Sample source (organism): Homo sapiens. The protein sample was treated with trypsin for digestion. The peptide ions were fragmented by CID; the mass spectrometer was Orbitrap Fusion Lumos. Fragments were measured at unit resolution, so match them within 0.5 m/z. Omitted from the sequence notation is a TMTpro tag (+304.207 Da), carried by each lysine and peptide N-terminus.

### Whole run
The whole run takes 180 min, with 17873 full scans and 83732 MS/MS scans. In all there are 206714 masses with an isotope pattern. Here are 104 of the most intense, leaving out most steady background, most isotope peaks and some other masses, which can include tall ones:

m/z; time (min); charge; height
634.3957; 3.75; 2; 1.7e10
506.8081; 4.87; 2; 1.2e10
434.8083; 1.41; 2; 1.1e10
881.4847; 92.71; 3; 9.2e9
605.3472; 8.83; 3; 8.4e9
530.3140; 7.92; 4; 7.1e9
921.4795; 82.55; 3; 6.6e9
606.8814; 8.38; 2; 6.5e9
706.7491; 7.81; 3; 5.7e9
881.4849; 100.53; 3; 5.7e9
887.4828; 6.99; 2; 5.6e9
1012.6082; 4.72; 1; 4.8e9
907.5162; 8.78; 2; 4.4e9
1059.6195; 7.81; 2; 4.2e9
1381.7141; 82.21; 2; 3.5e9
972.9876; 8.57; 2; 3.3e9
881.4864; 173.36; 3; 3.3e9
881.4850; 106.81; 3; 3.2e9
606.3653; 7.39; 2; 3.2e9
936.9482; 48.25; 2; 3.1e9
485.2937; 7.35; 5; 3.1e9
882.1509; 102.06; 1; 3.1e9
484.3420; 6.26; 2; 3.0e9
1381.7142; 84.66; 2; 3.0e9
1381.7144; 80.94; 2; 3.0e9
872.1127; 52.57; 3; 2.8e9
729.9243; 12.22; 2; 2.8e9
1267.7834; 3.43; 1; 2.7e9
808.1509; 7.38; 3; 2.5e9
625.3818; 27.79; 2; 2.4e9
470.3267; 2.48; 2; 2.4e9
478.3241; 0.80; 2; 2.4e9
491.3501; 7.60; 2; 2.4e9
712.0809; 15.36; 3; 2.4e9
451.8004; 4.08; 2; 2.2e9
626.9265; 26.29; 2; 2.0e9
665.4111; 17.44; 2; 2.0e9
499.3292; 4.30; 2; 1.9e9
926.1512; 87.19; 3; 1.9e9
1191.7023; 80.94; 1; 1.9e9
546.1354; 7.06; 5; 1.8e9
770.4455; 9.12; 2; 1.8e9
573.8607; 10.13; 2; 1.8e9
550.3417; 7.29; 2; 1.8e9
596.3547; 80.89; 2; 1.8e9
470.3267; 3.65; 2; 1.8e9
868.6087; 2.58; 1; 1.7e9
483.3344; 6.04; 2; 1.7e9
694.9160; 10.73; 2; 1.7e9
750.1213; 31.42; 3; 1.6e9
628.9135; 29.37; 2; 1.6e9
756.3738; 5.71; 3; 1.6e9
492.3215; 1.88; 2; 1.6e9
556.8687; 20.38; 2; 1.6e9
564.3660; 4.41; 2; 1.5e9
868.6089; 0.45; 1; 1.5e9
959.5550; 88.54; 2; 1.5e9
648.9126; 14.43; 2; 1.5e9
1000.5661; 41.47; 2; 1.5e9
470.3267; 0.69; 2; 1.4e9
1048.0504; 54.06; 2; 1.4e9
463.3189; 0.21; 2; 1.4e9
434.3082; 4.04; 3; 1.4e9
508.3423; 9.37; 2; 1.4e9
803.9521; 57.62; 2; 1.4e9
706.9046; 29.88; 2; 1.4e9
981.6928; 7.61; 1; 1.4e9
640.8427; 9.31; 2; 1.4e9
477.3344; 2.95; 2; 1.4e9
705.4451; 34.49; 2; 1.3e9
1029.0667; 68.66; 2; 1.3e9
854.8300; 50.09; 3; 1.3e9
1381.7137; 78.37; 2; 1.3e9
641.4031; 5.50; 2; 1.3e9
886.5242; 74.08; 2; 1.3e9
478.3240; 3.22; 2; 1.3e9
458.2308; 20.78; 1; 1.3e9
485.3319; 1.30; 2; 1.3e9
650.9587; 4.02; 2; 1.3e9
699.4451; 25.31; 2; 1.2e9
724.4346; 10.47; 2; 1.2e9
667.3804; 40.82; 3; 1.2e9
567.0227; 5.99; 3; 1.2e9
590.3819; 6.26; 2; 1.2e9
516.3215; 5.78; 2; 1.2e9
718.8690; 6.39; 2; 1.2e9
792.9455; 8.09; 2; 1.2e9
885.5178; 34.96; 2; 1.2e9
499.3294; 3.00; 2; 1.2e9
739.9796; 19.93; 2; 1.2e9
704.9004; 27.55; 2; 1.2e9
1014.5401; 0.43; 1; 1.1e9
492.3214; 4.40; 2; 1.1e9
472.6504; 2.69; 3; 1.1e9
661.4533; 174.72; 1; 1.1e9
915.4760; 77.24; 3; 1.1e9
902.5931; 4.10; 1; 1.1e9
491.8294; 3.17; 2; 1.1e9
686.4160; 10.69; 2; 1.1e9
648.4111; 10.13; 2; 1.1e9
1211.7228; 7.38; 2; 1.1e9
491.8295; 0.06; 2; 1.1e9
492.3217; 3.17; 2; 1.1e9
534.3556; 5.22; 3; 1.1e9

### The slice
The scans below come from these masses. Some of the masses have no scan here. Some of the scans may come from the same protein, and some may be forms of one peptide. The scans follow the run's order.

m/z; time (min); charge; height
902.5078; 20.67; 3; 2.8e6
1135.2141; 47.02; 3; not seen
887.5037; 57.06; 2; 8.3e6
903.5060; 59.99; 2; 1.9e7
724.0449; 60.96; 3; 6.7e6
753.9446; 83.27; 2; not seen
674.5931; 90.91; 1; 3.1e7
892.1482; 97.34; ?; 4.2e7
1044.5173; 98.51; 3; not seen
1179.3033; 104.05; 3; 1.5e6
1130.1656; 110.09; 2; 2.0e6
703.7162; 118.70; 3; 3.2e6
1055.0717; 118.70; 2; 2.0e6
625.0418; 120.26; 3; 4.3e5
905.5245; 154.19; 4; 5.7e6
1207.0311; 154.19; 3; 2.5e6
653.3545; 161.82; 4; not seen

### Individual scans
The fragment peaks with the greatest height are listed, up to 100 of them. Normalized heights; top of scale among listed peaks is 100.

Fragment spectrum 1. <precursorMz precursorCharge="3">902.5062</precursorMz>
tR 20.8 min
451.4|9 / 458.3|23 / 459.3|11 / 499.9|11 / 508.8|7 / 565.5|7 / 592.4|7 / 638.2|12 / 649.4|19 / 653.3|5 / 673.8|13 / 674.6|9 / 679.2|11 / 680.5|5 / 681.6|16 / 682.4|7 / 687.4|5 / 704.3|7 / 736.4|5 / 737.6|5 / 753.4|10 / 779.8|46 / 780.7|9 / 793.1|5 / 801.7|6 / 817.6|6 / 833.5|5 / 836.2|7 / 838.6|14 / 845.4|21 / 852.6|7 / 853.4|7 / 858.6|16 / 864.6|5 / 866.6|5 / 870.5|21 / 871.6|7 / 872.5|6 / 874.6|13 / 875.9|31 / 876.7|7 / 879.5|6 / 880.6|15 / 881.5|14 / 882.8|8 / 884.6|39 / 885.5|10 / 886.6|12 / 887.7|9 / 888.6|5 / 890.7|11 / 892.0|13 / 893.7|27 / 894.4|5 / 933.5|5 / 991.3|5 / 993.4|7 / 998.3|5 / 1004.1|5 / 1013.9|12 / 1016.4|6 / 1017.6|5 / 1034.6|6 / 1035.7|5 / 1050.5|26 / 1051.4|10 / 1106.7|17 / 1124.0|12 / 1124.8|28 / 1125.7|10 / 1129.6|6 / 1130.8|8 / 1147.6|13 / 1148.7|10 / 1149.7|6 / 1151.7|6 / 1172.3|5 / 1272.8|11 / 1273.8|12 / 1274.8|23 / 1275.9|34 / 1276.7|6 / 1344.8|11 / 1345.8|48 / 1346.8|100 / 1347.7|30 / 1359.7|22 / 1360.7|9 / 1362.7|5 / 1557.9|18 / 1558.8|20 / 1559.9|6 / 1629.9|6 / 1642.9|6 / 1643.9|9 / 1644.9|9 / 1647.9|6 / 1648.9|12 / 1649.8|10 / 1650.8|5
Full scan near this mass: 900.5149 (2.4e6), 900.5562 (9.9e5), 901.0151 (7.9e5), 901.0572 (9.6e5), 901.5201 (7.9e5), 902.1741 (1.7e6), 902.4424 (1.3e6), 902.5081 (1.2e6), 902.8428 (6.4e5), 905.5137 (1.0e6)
Candidates, best first:
1. DGLNQTTIPVSPPSTTKPSR isolated at M+1 (prob. 0.80)
2. another sequence or form (prob. 0.20)
From: La-related protein 4 (LARP4, Q71RC2), if the peptide is right
Labelled peaks: y12++ at 779.8, y9+ at 1274.8, y12+ isotope at 1558.8, y12+ at 1557.9, y10++ at 681.6, b8+ at 1147.6, y5-H2O+ at 874.6, y14++ at 886.6, y10-NH3+ at 1344.8, b8+ isotope at 1148.7, y13++ at 836.2, b4+ at 704.3, b8-H2O+ at 1129.6, b7+ at 1034.6, b7-H2O+ at 1016.4, b4-NH3+ at 687.4, b7+ isotope at 1035.7, b6+ at 933.5

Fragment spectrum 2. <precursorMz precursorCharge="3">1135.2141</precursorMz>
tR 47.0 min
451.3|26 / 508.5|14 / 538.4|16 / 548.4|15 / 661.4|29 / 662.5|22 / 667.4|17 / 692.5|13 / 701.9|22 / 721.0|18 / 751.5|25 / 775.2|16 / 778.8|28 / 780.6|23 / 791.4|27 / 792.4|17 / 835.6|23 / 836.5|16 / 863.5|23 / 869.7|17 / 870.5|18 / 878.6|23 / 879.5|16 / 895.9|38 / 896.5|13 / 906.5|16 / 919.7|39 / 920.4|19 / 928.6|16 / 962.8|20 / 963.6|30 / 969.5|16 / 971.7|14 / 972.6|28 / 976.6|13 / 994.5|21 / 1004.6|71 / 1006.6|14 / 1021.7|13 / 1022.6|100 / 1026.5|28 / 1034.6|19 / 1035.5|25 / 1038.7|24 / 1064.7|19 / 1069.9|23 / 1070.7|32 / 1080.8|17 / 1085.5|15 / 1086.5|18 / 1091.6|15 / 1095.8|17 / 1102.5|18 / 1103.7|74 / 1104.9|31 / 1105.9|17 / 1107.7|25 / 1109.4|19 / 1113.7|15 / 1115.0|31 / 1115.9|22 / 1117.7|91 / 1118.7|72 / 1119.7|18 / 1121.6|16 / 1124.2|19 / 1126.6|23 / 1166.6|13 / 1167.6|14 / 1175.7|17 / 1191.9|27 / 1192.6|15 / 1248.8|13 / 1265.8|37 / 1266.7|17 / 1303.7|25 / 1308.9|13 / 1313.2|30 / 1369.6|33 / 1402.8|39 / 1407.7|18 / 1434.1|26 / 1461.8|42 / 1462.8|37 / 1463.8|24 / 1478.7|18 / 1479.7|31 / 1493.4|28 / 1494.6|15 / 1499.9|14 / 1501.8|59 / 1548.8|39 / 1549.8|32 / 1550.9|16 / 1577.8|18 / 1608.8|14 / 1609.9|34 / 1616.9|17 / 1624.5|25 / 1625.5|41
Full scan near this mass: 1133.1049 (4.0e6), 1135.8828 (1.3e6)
Candidates, best first:
1. DSGQWHYFDDNSVSPVNENQIESK (prob. 0.99)
From: Ubiquitin carboxyl-terminal hydrolase 11 (USP11, P51784)
Labelled peaks: y6+ at 1022.6, y10+ at 1461.8, y11+ at 1548.8, y8+ at 1265.8, y10+ isotope at 1462.8, b21++ at 1369.6, y11+ isotope at 1549.8, b18++ at 1191.9, y1+ at 451.3, y4+ at 780.6, b11++ at 835.6, b9++ at 721.0, y3+ at 667.4, y8+ isotope at 1266.7, b13++ at 928.6, y2+ at 538.4, y17++ at 1113.7, b6++ at 508.5, b4+ at 692.5, b19++ at 1248.8

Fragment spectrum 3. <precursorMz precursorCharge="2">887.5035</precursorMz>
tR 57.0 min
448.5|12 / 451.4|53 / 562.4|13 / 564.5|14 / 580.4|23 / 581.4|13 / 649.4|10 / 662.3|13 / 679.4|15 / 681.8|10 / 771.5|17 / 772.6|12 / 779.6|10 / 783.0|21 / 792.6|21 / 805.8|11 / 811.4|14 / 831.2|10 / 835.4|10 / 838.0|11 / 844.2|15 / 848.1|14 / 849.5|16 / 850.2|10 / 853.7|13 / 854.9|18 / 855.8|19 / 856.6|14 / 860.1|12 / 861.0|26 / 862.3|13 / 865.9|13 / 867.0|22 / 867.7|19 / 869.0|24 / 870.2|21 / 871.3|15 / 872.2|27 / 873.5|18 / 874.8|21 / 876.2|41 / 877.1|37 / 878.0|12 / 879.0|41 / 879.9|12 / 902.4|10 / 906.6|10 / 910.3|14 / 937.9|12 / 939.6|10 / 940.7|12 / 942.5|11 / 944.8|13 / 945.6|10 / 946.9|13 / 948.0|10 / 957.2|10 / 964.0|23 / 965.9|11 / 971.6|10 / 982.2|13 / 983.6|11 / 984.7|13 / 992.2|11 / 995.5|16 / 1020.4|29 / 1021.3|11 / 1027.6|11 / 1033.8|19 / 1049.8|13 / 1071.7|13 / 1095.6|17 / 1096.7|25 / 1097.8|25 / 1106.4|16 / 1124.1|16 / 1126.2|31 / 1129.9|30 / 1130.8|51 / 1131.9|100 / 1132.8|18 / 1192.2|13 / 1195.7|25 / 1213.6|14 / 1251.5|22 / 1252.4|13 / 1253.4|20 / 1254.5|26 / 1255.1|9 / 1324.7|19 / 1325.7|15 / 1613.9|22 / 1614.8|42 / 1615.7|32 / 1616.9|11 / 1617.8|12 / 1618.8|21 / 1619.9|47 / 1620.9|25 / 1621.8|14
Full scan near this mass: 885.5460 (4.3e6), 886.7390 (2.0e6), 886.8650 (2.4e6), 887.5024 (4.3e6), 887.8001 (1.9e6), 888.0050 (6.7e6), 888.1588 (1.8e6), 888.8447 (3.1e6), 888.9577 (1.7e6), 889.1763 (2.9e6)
Candidates, best first:
1. AGESWFLVEK (prob. 0.90)
From: Ubiquitin carboxyl-terminal hydrolase 11 (USP11, P51784)
Labelled peaks: y1+ at 451.4, y2+ at 580.4, y4+ at 792.6, b7+ at 1095.6, y3+ at 679.4, b3+ or y2-H2O+ at 562.4, b4+ at 649.4, b5+ at 835.4, y5+ at 939.6

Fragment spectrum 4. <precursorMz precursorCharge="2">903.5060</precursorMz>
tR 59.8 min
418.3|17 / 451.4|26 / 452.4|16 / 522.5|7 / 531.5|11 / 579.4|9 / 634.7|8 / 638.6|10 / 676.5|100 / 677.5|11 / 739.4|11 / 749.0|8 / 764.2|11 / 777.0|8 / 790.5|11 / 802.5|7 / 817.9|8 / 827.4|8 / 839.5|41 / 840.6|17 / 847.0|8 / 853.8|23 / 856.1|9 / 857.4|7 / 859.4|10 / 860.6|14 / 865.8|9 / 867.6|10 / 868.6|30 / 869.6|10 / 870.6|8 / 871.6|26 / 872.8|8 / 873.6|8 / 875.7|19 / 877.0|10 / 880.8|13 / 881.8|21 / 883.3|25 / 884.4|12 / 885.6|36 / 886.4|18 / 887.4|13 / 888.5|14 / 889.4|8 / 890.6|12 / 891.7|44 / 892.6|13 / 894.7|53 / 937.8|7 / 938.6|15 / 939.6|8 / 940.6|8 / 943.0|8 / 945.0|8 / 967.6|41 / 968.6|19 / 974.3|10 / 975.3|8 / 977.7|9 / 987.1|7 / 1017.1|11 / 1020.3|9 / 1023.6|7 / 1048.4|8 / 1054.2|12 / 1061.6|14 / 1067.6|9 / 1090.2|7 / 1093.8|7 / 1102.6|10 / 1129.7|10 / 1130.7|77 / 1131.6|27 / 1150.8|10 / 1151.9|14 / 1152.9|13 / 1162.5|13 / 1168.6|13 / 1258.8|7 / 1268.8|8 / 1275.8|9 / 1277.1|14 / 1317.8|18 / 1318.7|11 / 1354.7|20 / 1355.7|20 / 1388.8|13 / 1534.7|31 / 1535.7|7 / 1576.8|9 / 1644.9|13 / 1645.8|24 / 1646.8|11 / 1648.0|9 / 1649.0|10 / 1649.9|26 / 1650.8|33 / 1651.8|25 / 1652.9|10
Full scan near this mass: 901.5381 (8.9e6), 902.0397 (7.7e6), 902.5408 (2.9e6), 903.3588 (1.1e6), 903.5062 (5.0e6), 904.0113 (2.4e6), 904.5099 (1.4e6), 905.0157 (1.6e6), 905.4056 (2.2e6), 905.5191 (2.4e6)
Candidates, best first:
1. FWTEVYPGAK (prob. 0.99)
From: Ribosome biogenesis protein BMS1 homolog (BMS1, Q14692)
Labelled peaks: y4+ at 676.5, b6+ at 1130.7, precursor-H2O++ at 894.7, y5+ at 839.5, b5+ at 967.6, b4+ at 868.6, b6+ isotope at 1131.6, y1+ at 451.4, b9+ at 1355.7, y9+ at 1354.7, b5+ isotope at 968.6, y5+ isotope at 840.6, b1+ at 452.4, y6+ at 938.6, y8+ at 1168.6, y4+ isotope at 677.5, b3+ at 739.4, b4+ isotope at 869.6, y3+ at 579.4, y7+ at 1067.6, y6+ isotope at 939.6, y2+ at 522.5

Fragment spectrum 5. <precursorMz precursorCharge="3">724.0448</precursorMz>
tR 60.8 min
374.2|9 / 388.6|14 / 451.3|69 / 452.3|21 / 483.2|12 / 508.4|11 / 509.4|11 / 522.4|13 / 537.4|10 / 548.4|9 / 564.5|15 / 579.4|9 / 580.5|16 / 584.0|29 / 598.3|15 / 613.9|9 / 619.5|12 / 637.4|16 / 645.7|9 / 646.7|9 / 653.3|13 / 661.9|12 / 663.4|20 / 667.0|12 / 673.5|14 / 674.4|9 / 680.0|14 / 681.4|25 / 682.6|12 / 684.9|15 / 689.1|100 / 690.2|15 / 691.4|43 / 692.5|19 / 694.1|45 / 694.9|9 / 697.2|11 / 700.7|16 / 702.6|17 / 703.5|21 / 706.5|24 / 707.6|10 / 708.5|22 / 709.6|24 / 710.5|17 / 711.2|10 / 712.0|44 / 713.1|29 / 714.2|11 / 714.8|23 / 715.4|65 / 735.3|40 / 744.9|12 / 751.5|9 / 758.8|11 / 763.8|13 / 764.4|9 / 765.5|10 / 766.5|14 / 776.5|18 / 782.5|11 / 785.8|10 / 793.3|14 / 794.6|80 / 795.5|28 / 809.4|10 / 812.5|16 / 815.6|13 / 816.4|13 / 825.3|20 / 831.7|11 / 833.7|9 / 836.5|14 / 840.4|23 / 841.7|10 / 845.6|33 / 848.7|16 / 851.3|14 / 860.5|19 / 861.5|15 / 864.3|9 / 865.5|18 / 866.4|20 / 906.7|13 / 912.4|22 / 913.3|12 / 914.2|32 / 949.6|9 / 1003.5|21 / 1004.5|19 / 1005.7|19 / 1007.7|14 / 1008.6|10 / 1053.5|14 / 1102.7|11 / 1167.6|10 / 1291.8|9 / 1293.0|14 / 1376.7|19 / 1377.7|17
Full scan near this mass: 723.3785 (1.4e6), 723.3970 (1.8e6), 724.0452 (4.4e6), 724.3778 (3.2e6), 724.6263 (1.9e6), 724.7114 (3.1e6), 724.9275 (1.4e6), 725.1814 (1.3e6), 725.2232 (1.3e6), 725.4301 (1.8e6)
Candidates, best first:
1. FQTIPLYYIEDHNGR (prob. 0.99)
From: Ribosome biogenesis protein BMS1 homolog (BMS1, Q14692)
Labelled peaks: y11++ at 689.1, b4+ at 794.6, y9++ at 584.0, b4+ isotope at 795.5, b3+ at 681.4, y7+ at 840.4, y8+ at 1003.5, b3-H2O+ at 663.4, y11+ at 1376.7, b4-H2O+ at 776.5, y11+ isotope at 1377.7, y5+ at 598.3, y4+ at 483.2, b3+ isotope at 682.6

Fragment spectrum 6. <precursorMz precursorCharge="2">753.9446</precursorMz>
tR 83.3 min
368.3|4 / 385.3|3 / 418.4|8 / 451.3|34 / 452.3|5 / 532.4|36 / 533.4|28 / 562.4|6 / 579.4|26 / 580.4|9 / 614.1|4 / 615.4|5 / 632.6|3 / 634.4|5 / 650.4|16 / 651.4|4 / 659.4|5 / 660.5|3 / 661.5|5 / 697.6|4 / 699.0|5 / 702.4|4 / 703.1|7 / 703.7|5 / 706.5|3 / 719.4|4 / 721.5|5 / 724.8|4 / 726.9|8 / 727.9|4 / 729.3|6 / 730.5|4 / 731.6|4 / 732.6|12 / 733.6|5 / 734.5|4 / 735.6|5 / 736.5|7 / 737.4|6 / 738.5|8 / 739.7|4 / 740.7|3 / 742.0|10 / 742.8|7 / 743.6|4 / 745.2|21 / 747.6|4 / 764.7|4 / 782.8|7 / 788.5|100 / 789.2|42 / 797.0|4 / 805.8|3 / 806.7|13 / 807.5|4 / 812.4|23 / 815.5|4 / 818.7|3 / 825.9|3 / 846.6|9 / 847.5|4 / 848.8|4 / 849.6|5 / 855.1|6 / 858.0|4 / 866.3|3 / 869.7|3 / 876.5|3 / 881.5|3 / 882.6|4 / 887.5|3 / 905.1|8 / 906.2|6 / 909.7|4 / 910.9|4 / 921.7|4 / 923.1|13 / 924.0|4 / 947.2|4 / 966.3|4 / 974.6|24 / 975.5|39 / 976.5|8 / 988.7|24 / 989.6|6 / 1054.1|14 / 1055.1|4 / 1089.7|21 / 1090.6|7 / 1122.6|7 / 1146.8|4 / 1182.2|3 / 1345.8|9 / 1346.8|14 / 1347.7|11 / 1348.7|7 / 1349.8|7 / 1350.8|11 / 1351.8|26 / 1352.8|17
Candidates, best first:
1. LDTLVEFPIR (prob. 0.99)
From: Ubiquitin carboxyl-terminal hydrolase 11 (USP11, P51784)
Labelled peaks: b6+ at 975.5, y4+ at 532.4, b2+ at 533.4, y8+ at 974.6, y9+ at 1089.7, precursor-H2O++ at 745.2, b5+ at 846.6, b6+ isotope at 976.5, b1+ at 418.4, b7+ at 1122.6, y9+ isotope at 1090.6, y5+ at 661.5, b3+ at 634.4, b5+ isotope at 847.5, y3-NH3+ at 368.3, a4+ at 719.4, b4+ at 747.6, y3+ at 385.3

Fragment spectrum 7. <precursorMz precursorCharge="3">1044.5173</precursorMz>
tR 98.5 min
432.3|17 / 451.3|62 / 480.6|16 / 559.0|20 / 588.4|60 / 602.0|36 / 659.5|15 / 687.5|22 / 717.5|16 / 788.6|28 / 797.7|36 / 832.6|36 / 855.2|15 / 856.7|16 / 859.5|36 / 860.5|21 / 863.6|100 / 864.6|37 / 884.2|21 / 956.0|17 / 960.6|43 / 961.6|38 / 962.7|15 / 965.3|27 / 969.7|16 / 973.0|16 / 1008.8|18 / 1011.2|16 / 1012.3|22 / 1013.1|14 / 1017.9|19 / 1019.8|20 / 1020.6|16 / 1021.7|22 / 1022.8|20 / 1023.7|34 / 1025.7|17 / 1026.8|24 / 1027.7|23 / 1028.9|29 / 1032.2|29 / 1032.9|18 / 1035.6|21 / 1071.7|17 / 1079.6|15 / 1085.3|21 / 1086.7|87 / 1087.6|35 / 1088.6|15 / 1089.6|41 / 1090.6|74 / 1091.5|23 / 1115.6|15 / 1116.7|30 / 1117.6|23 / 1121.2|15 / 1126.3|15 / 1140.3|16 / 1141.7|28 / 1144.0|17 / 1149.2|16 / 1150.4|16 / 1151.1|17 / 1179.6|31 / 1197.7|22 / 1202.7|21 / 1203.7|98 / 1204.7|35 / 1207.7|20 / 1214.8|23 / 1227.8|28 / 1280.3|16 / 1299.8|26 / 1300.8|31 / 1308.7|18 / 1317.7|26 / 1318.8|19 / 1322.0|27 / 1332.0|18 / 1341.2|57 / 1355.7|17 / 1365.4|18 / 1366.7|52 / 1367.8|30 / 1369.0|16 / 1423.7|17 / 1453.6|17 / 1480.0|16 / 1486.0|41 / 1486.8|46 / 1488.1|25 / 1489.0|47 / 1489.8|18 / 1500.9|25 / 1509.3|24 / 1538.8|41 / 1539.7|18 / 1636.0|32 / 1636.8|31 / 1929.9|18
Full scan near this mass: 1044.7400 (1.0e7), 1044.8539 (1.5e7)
Candidates, best first:
1. VLAEDEELYGDFEDLETGDVHK (prob. 0.99)
From: Ribosome biogenesis protein BMS1 homolog (BMS1, Q14692)
Labelled peaks: b8+ at 1203.7, b16++ at 1086.7, b7+ at 1090.6, y1+ at 451.3, y2+ or b3+ at 588.4, b21++ at 1341.2, b9+ at 1366.7, y6+ at 960.6, y7+ at 1089.6, b11+ at 1538.8, y11++ at 797.7, y8++ at 602.0, y5+ at 859.5, b5+ at 832.6, b8+ isotope at 1204.7, b9+ isotope at 1367.8, y17-H2O++ at 1141.7, y11-H2O++ at 788.6, y9+ at 1317.7, b7+ isotope at 1091.5, y15++ at 1021.7, y3+ at 687.5, y8+ at 1202.7, y5+ isotope at 860.5, y9+ isotope at 1318.8, b14+ at 1929.9, b11+ isotope at 1539.7, b10+ at 1423.7, b4+ at 717.5, y12++ at 855.2, y9++ at 659.5

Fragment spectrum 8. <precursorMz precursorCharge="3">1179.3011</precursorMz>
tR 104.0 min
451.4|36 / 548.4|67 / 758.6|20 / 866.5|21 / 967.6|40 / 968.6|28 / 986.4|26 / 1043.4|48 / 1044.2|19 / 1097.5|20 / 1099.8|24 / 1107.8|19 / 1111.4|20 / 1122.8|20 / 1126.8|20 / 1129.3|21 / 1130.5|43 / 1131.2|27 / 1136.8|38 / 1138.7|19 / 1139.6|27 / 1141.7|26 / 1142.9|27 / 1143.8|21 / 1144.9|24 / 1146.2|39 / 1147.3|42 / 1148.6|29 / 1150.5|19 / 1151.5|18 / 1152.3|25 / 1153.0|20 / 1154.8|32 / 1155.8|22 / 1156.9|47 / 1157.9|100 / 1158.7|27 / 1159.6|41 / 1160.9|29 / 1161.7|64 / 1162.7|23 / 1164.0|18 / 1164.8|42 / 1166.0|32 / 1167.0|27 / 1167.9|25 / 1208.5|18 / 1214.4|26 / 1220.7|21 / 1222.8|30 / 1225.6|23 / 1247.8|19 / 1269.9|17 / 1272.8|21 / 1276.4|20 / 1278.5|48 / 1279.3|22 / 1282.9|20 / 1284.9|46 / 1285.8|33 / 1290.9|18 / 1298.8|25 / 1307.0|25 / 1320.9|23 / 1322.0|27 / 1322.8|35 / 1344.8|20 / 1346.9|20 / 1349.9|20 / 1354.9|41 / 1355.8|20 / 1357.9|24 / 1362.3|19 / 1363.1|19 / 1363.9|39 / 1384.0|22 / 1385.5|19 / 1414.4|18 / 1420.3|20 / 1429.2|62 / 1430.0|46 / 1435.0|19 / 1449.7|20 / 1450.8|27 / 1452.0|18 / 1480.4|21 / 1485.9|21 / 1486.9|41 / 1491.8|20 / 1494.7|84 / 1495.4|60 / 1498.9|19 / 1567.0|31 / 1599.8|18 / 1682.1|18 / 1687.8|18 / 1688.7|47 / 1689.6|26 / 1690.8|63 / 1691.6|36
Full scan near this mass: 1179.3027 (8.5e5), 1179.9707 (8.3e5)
Candidates, best first:
1. VTLFSDSKPLGSEDIDNQ[+0.9840]GLMMPK (prob. 0.15)
2. VTLFSDSKPLGSEDIDNQGLMMPK isolated at M+1 (prob. 0.10)
3. VTLFSDSKPLGSEDIDN[+0.9840]QGLMMPK (prob. 0.10)
4. another sequence or form (prob. 0.65)
From: Ribosome biogenesis protein BMS1 homolog (BMS1, Q14692), if the peptide is right
Labelled peaks (best match): b22++ at 1494.7, y2+ at 548.4, b21++ at 1429.2, b18++ at 1278.5, b14++ at 1043.4, b8+ at 1486.9, b20-H2O++ at 1354.9, b6+ at 967.6, b20++ at 1363.9, y1+ at 451.4, y23++ or y11+ at 1567.0, b6+ isotope at 968.6, b17++ at 1214.4, b15++ at 1099.8, b22-H2O++ at 1485.9

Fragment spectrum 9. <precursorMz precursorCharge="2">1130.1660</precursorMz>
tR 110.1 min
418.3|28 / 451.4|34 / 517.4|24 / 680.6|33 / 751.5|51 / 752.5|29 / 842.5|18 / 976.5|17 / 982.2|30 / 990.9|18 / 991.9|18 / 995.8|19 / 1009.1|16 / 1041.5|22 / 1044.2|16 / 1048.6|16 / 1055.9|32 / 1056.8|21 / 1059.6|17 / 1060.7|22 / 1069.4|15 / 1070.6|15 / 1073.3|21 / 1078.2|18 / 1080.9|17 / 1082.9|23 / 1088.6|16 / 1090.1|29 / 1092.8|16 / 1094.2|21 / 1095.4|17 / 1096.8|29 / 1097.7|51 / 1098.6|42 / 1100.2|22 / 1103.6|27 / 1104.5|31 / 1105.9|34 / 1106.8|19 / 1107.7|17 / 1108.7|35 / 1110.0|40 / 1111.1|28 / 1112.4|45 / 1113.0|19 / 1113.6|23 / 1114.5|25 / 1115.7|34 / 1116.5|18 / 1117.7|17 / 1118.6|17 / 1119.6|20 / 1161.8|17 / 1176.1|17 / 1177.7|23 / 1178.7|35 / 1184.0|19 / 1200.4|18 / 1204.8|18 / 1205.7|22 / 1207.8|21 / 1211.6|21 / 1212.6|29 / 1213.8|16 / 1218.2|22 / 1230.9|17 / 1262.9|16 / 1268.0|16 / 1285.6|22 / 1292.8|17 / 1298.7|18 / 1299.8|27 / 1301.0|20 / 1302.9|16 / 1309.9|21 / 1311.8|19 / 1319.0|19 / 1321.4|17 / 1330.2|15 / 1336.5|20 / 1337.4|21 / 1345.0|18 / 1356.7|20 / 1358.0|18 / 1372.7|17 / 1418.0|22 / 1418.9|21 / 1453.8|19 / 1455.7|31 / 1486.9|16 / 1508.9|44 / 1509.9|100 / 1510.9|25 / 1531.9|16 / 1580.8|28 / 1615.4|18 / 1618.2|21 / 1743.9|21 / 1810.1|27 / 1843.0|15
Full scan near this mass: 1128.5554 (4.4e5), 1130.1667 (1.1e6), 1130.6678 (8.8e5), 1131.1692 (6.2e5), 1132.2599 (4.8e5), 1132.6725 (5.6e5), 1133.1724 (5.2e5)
Candidates, best first:
1. LVYAPLSGVGGVLYDK (prob. 0.90)
From: Ribosome biogenesis protein BMS1 homolog (BMS1, Q14692)
Labelled peaks: b4+ at 751.5, y12+ at 1508.9, y1+ at 451.4, b3+ at 680.6, b4+ isotope at 752.5, b1+ at 418.3, b2+ at 517.4, b12+ at 1418.0, y9+ at 1211.6, b12+ isotope at 1418.9, y4+ at 842.5, y10+ at 1298.7, b9+ at 1204.8, b7+ at 1048.6

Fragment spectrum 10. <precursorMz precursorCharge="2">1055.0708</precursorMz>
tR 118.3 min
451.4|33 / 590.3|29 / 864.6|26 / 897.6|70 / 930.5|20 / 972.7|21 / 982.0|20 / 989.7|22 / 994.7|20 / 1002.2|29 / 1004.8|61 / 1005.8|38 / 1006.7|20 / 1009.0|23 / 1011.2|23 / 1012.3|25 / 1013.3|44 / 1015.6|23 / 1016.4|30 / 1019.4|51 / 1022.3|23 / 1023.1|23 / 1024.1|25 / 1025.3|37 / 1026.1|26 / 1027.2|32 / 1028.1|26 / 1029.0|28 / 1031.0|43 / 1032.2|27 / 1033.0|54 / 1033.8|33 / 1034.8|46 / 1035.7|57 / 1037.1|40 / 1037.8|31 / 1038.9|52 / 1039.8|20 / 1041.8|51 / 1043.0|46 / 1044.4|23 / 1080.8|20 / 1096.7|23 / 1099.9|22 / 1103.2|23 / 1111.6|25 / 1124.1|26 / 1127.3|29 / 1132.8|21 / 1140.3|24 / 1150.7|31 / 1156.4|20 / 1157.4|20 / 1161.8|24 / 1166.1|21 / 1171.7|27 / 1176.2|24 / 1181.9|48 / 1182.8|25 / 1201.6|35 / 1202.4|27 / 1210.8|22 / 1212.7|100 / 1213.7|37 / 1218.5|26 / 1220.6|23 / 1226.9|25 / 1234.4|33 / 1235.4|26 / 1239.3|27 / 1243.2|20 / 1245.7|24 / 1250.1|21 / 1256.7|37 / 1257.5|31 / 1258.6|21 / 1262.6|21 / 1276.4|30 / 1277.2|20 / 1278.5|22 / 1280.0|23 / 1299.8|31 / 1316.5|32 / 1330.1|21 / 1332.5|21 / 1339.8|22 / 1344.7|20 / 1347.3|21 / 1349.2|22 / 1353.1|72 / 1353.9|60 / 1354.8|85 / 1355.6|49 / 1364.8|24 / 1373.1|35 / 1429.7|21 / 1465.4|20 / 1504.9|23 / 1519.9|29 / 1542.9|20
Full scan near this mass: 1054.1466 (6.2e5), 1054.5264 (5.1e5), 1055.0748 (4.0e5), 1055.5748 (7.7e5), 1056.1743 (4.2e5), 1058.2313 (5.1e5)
Candidates, best first:
1. FDLLASNFPPLPGSSSR (prob. 0.90)
From: La-related protein 4 (LARP4, Q71RC2)
Labelled peaks: b8+ at 1212.7, y9+ at 897.6, b8+ isotope at 1213.7, y13+ at 1316.5, b11+ at 1519.9, y6+ at 590.3, b5+ at 864.6, y12+ at 1245.7, y10+ at 1044.4, y14+ at 1429.7, y15+ at 1542.9

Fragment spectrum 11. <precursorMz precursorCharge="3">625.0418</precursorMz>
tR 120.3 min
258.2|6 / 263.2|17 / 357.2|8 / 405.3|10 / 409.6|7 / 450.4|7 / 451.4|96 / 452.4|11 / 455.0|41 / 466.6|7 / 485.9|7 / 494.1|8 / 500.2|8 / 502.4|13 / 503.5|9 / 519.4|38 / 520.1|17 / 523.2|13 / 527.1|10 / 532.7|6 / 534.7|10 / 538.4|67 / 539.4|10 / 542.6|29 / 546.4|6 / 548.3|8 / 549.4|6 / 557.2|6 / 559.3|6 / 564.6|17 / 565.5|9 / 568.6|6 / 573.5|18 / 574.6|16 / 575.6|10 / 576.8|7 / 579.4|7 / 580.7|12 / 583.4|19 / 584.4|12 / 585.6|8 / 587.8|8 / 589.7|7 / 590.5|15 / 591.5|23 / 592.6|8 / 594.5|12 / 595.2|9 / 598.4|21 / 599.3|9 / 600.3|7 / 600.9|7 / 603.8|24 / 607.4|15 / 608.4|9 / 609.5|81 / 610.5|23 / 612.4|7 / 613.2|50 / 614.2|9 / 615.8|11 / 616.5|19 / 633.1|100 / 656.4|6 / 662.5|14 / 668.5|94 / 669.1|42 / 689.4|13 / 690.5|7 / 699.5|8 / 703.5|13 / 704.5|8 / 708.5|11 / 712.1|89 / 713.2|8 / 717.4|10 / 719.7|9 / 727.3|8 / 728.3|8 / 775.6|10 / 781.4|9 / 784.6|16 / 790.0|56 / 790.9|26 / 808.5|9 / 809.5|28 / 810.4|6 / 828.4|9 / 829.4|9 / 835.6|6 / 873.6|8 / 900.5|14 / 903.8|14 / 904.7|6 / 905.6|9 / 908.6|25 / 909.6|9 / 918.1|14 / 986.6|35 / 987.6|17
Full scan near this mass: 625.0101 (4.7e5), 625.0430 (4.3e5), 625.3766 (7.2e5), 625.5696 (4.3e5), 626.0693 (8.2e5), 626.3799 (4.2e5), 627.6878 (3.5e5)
Candidates, best first:
1. MLLFVEQVASK (prob. 0.99)
From: La-related protein 4 (LARP4, Q71RC2)
Labelled peaks: b8++ at 633.1, y1+ at 451.4, b9++ at 668.5, b10++ at 712.1, y3+ at 609.5, y2+ at 538.4, b5++ at 455.0, b6++ at 519.4, b4+ at 809.5, b5+ at 908.6, y3+ isotope at 610.5, b7++ at 583.4, b3+ at 662.5, y4+ at 708.5, y1+ isotope at 452.4, y2+ isotope at 539.4, b5+ isotope at 909.6, y10++ at 719.7, b4+ isotope at 810.4

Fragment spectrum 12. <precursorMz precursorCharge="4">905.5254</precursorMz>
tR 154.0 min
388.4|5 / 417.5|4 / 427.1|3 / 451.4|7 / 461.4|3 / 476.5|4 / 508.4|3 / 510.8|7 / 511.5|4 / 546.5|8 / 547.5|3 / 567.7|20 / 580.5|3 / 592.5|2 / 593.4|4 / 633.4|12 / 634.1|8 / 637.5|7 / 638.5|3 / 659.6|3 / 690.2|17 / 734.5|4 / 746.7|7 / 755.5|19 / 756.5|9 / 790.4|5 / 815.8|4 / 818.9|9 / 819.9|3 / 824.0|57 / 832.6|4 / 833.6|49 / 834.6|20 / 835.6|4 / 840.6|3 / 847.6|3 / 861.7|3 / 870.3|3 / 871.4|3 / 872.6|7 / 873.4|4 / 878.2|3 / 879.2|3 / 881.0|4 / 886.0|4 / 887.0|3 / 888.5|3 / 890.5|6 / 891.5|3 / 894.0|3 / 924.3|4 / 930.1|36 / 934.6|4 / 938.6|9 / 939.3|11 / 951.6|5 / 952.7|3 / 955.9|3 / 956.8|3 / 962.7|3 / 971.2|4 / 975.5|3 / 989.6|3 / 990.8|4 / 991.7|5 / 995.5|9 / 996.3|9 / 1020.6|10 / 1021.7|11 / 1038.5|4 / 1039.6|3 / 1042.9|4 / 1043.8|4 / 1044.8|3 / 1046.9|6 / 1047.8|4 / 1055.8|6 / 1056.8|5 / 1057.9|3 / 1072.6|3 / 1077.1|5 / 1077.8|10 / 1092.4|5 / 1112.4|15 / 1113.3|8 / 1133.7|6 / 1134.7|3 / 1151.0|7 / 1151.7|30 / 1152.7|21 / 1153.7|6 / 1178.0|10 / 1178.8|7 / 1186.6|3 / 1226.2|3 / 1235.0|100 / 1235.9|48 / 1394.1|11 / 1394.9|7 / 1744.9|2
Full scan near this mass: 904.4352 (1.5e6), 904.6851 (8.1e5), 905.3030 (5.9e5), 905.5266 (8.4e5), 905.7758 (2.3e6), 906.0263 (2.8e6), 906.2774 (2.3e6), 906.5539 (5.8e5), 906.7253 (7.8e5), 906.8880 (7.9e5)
Candidates, best first:
1. TWYPVSIPAFYNPVTSLLKPVGEK (prob. 0.99)
From: Ribosome biogenesis protein BMS1 homolog (BMS1, Q14692)
Labelled peaks: y17++ at 1235.0, y5+ at 833.6, b7+ at 1151.7, b7+ isotope at 1152.7, y5+ isotope at 834.6, b3+ at 755.5, y7++ at 690.2, b17-H2O++ at 1112.4, y6++ at 633.4, b19++ at 1394.1, b6-H2O+ at 1020.6, b18++ at 1178.0, y12++ at 938.6, y13++ at 995.5, b3+ isotope at 756.5, b12++ at 872.6, y1+ at 451.4, y3+ at 637.5, y15++ at 1151.0, b7-H2O+ at 1133.7, b5+ at 951.6, b6+ at 1038.5, b7-H2O+ isotope at 1134.7, b6+ isotope at 1039.6, b5+ isotope at 952.7, y2+ at 580.5, y3+ isotope at 638.5, b2+ at 592.5

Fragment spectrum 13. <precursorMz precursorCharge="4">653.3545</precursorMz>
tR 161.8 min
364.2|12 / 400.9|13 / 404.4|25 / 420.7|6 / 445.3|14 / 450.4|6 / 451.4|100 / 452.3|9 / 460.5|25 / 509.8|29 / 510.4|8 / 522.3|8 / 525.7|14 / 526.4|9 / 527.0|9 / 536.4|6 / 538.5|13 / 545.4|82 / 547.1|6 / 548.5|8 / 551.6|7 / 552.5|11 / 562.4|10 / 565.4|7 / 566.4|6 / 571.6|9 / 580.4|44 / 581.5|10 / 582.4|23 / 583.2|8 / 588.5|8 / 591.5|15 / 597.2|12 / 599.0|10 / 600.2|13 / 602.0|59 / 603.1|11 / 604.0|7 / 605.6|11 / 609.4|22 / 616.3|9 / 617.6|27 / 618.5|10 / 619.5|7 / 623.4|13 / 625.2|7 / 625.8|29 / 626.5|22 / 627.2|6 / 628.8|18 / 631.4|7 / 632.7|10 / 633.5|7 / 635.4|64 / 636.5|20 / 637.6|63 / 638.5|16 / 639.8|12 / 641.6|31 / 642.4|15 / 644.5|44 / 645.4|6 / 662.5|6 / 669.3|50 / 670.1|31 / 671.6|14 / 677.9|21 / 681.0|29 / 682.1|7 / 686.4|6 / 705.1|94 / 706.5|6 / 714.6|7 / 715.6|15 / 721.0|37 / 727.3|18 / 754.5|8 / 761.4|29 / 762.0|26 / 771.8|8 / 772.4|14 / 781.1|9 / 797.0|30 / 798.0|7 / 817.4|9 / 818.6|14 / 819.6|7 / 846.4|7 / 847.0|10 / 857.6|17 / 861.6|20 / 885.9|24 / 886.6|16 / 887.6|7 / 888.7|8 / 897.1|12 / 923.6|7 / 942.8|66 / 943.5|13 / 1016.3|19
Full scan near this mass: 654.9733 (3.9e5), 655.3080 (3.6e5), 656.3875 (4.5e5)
Candidates, best first: unidentified

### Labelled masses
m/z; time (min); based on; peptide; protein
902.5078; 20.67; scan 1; DGLNQTTIPVSPPSTTKPSR isolated at M+1 (uncertain); LARP4, if the peptide is right
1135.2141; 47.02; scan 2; DSGQWHYFDDNSVSPVNENQIESK; USP11
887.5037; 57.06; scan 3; AGESWFLVEK; USP11
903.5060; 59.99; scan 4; FWTEVYPGAK; BMS1
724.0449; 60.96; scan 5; FQTIPLYYIEDHNGR; BMS1
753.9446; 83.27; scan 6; LDTLVEFPIR; USP11
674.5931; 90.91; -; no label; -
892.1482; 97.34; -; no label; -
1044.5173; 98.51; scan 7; VLAEDEELYGDFEDLETGDVHK; BMS1
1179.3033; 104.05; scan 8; VTLFSDSKPLGSEDIDNQ[+0.9840]GLMMPK (only a guess); BMS1, if the peptide is right
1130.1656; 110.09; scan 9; LVYAPLSGVGGVLYDK; BMS1
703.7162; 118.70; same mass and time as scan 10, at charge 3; FDLLASNFPPLPGSSSR; LARP4
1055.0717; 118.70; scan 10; FDLLASNFPPLPGSSSR; LARP4
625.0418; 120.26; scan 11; MLLFVEQVASK; LARP4
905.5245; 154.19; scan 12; TWYPVSIPAFYNPVTSLLKPVGEK; BMS1
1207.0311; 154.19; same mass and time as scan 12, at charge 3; TWYPVSIPAFYNPVTSLLKPVGEK; BMS1
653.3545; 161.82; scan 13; no label; -

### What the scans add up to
- Scans 2, 3 and 6: 3 peptides of Ubiquitin carboxyl-terminal hydrolase 11 (USP11, P51784). These scans cover residues 98-107, 841-850 and 897-920 of its 963 residues.
- Scans 4, 5, 7, 9 and 12: 5 peptides of Ribosome biogenesis protein BMS1 homolog (BMS1, Q14692). These scans cover residues 206-215, 334-349, 772-793, 951-965 and 1100-1123 of its 1282 residues. Scan 8 may belong here too.
- Scans 10 and 11: 2 peptides of La-related protein 4 (LARP4, Q71RC2). These scans cover residues 1-11 and 477-493 of its 724 residues. Scan 1 may belong here too.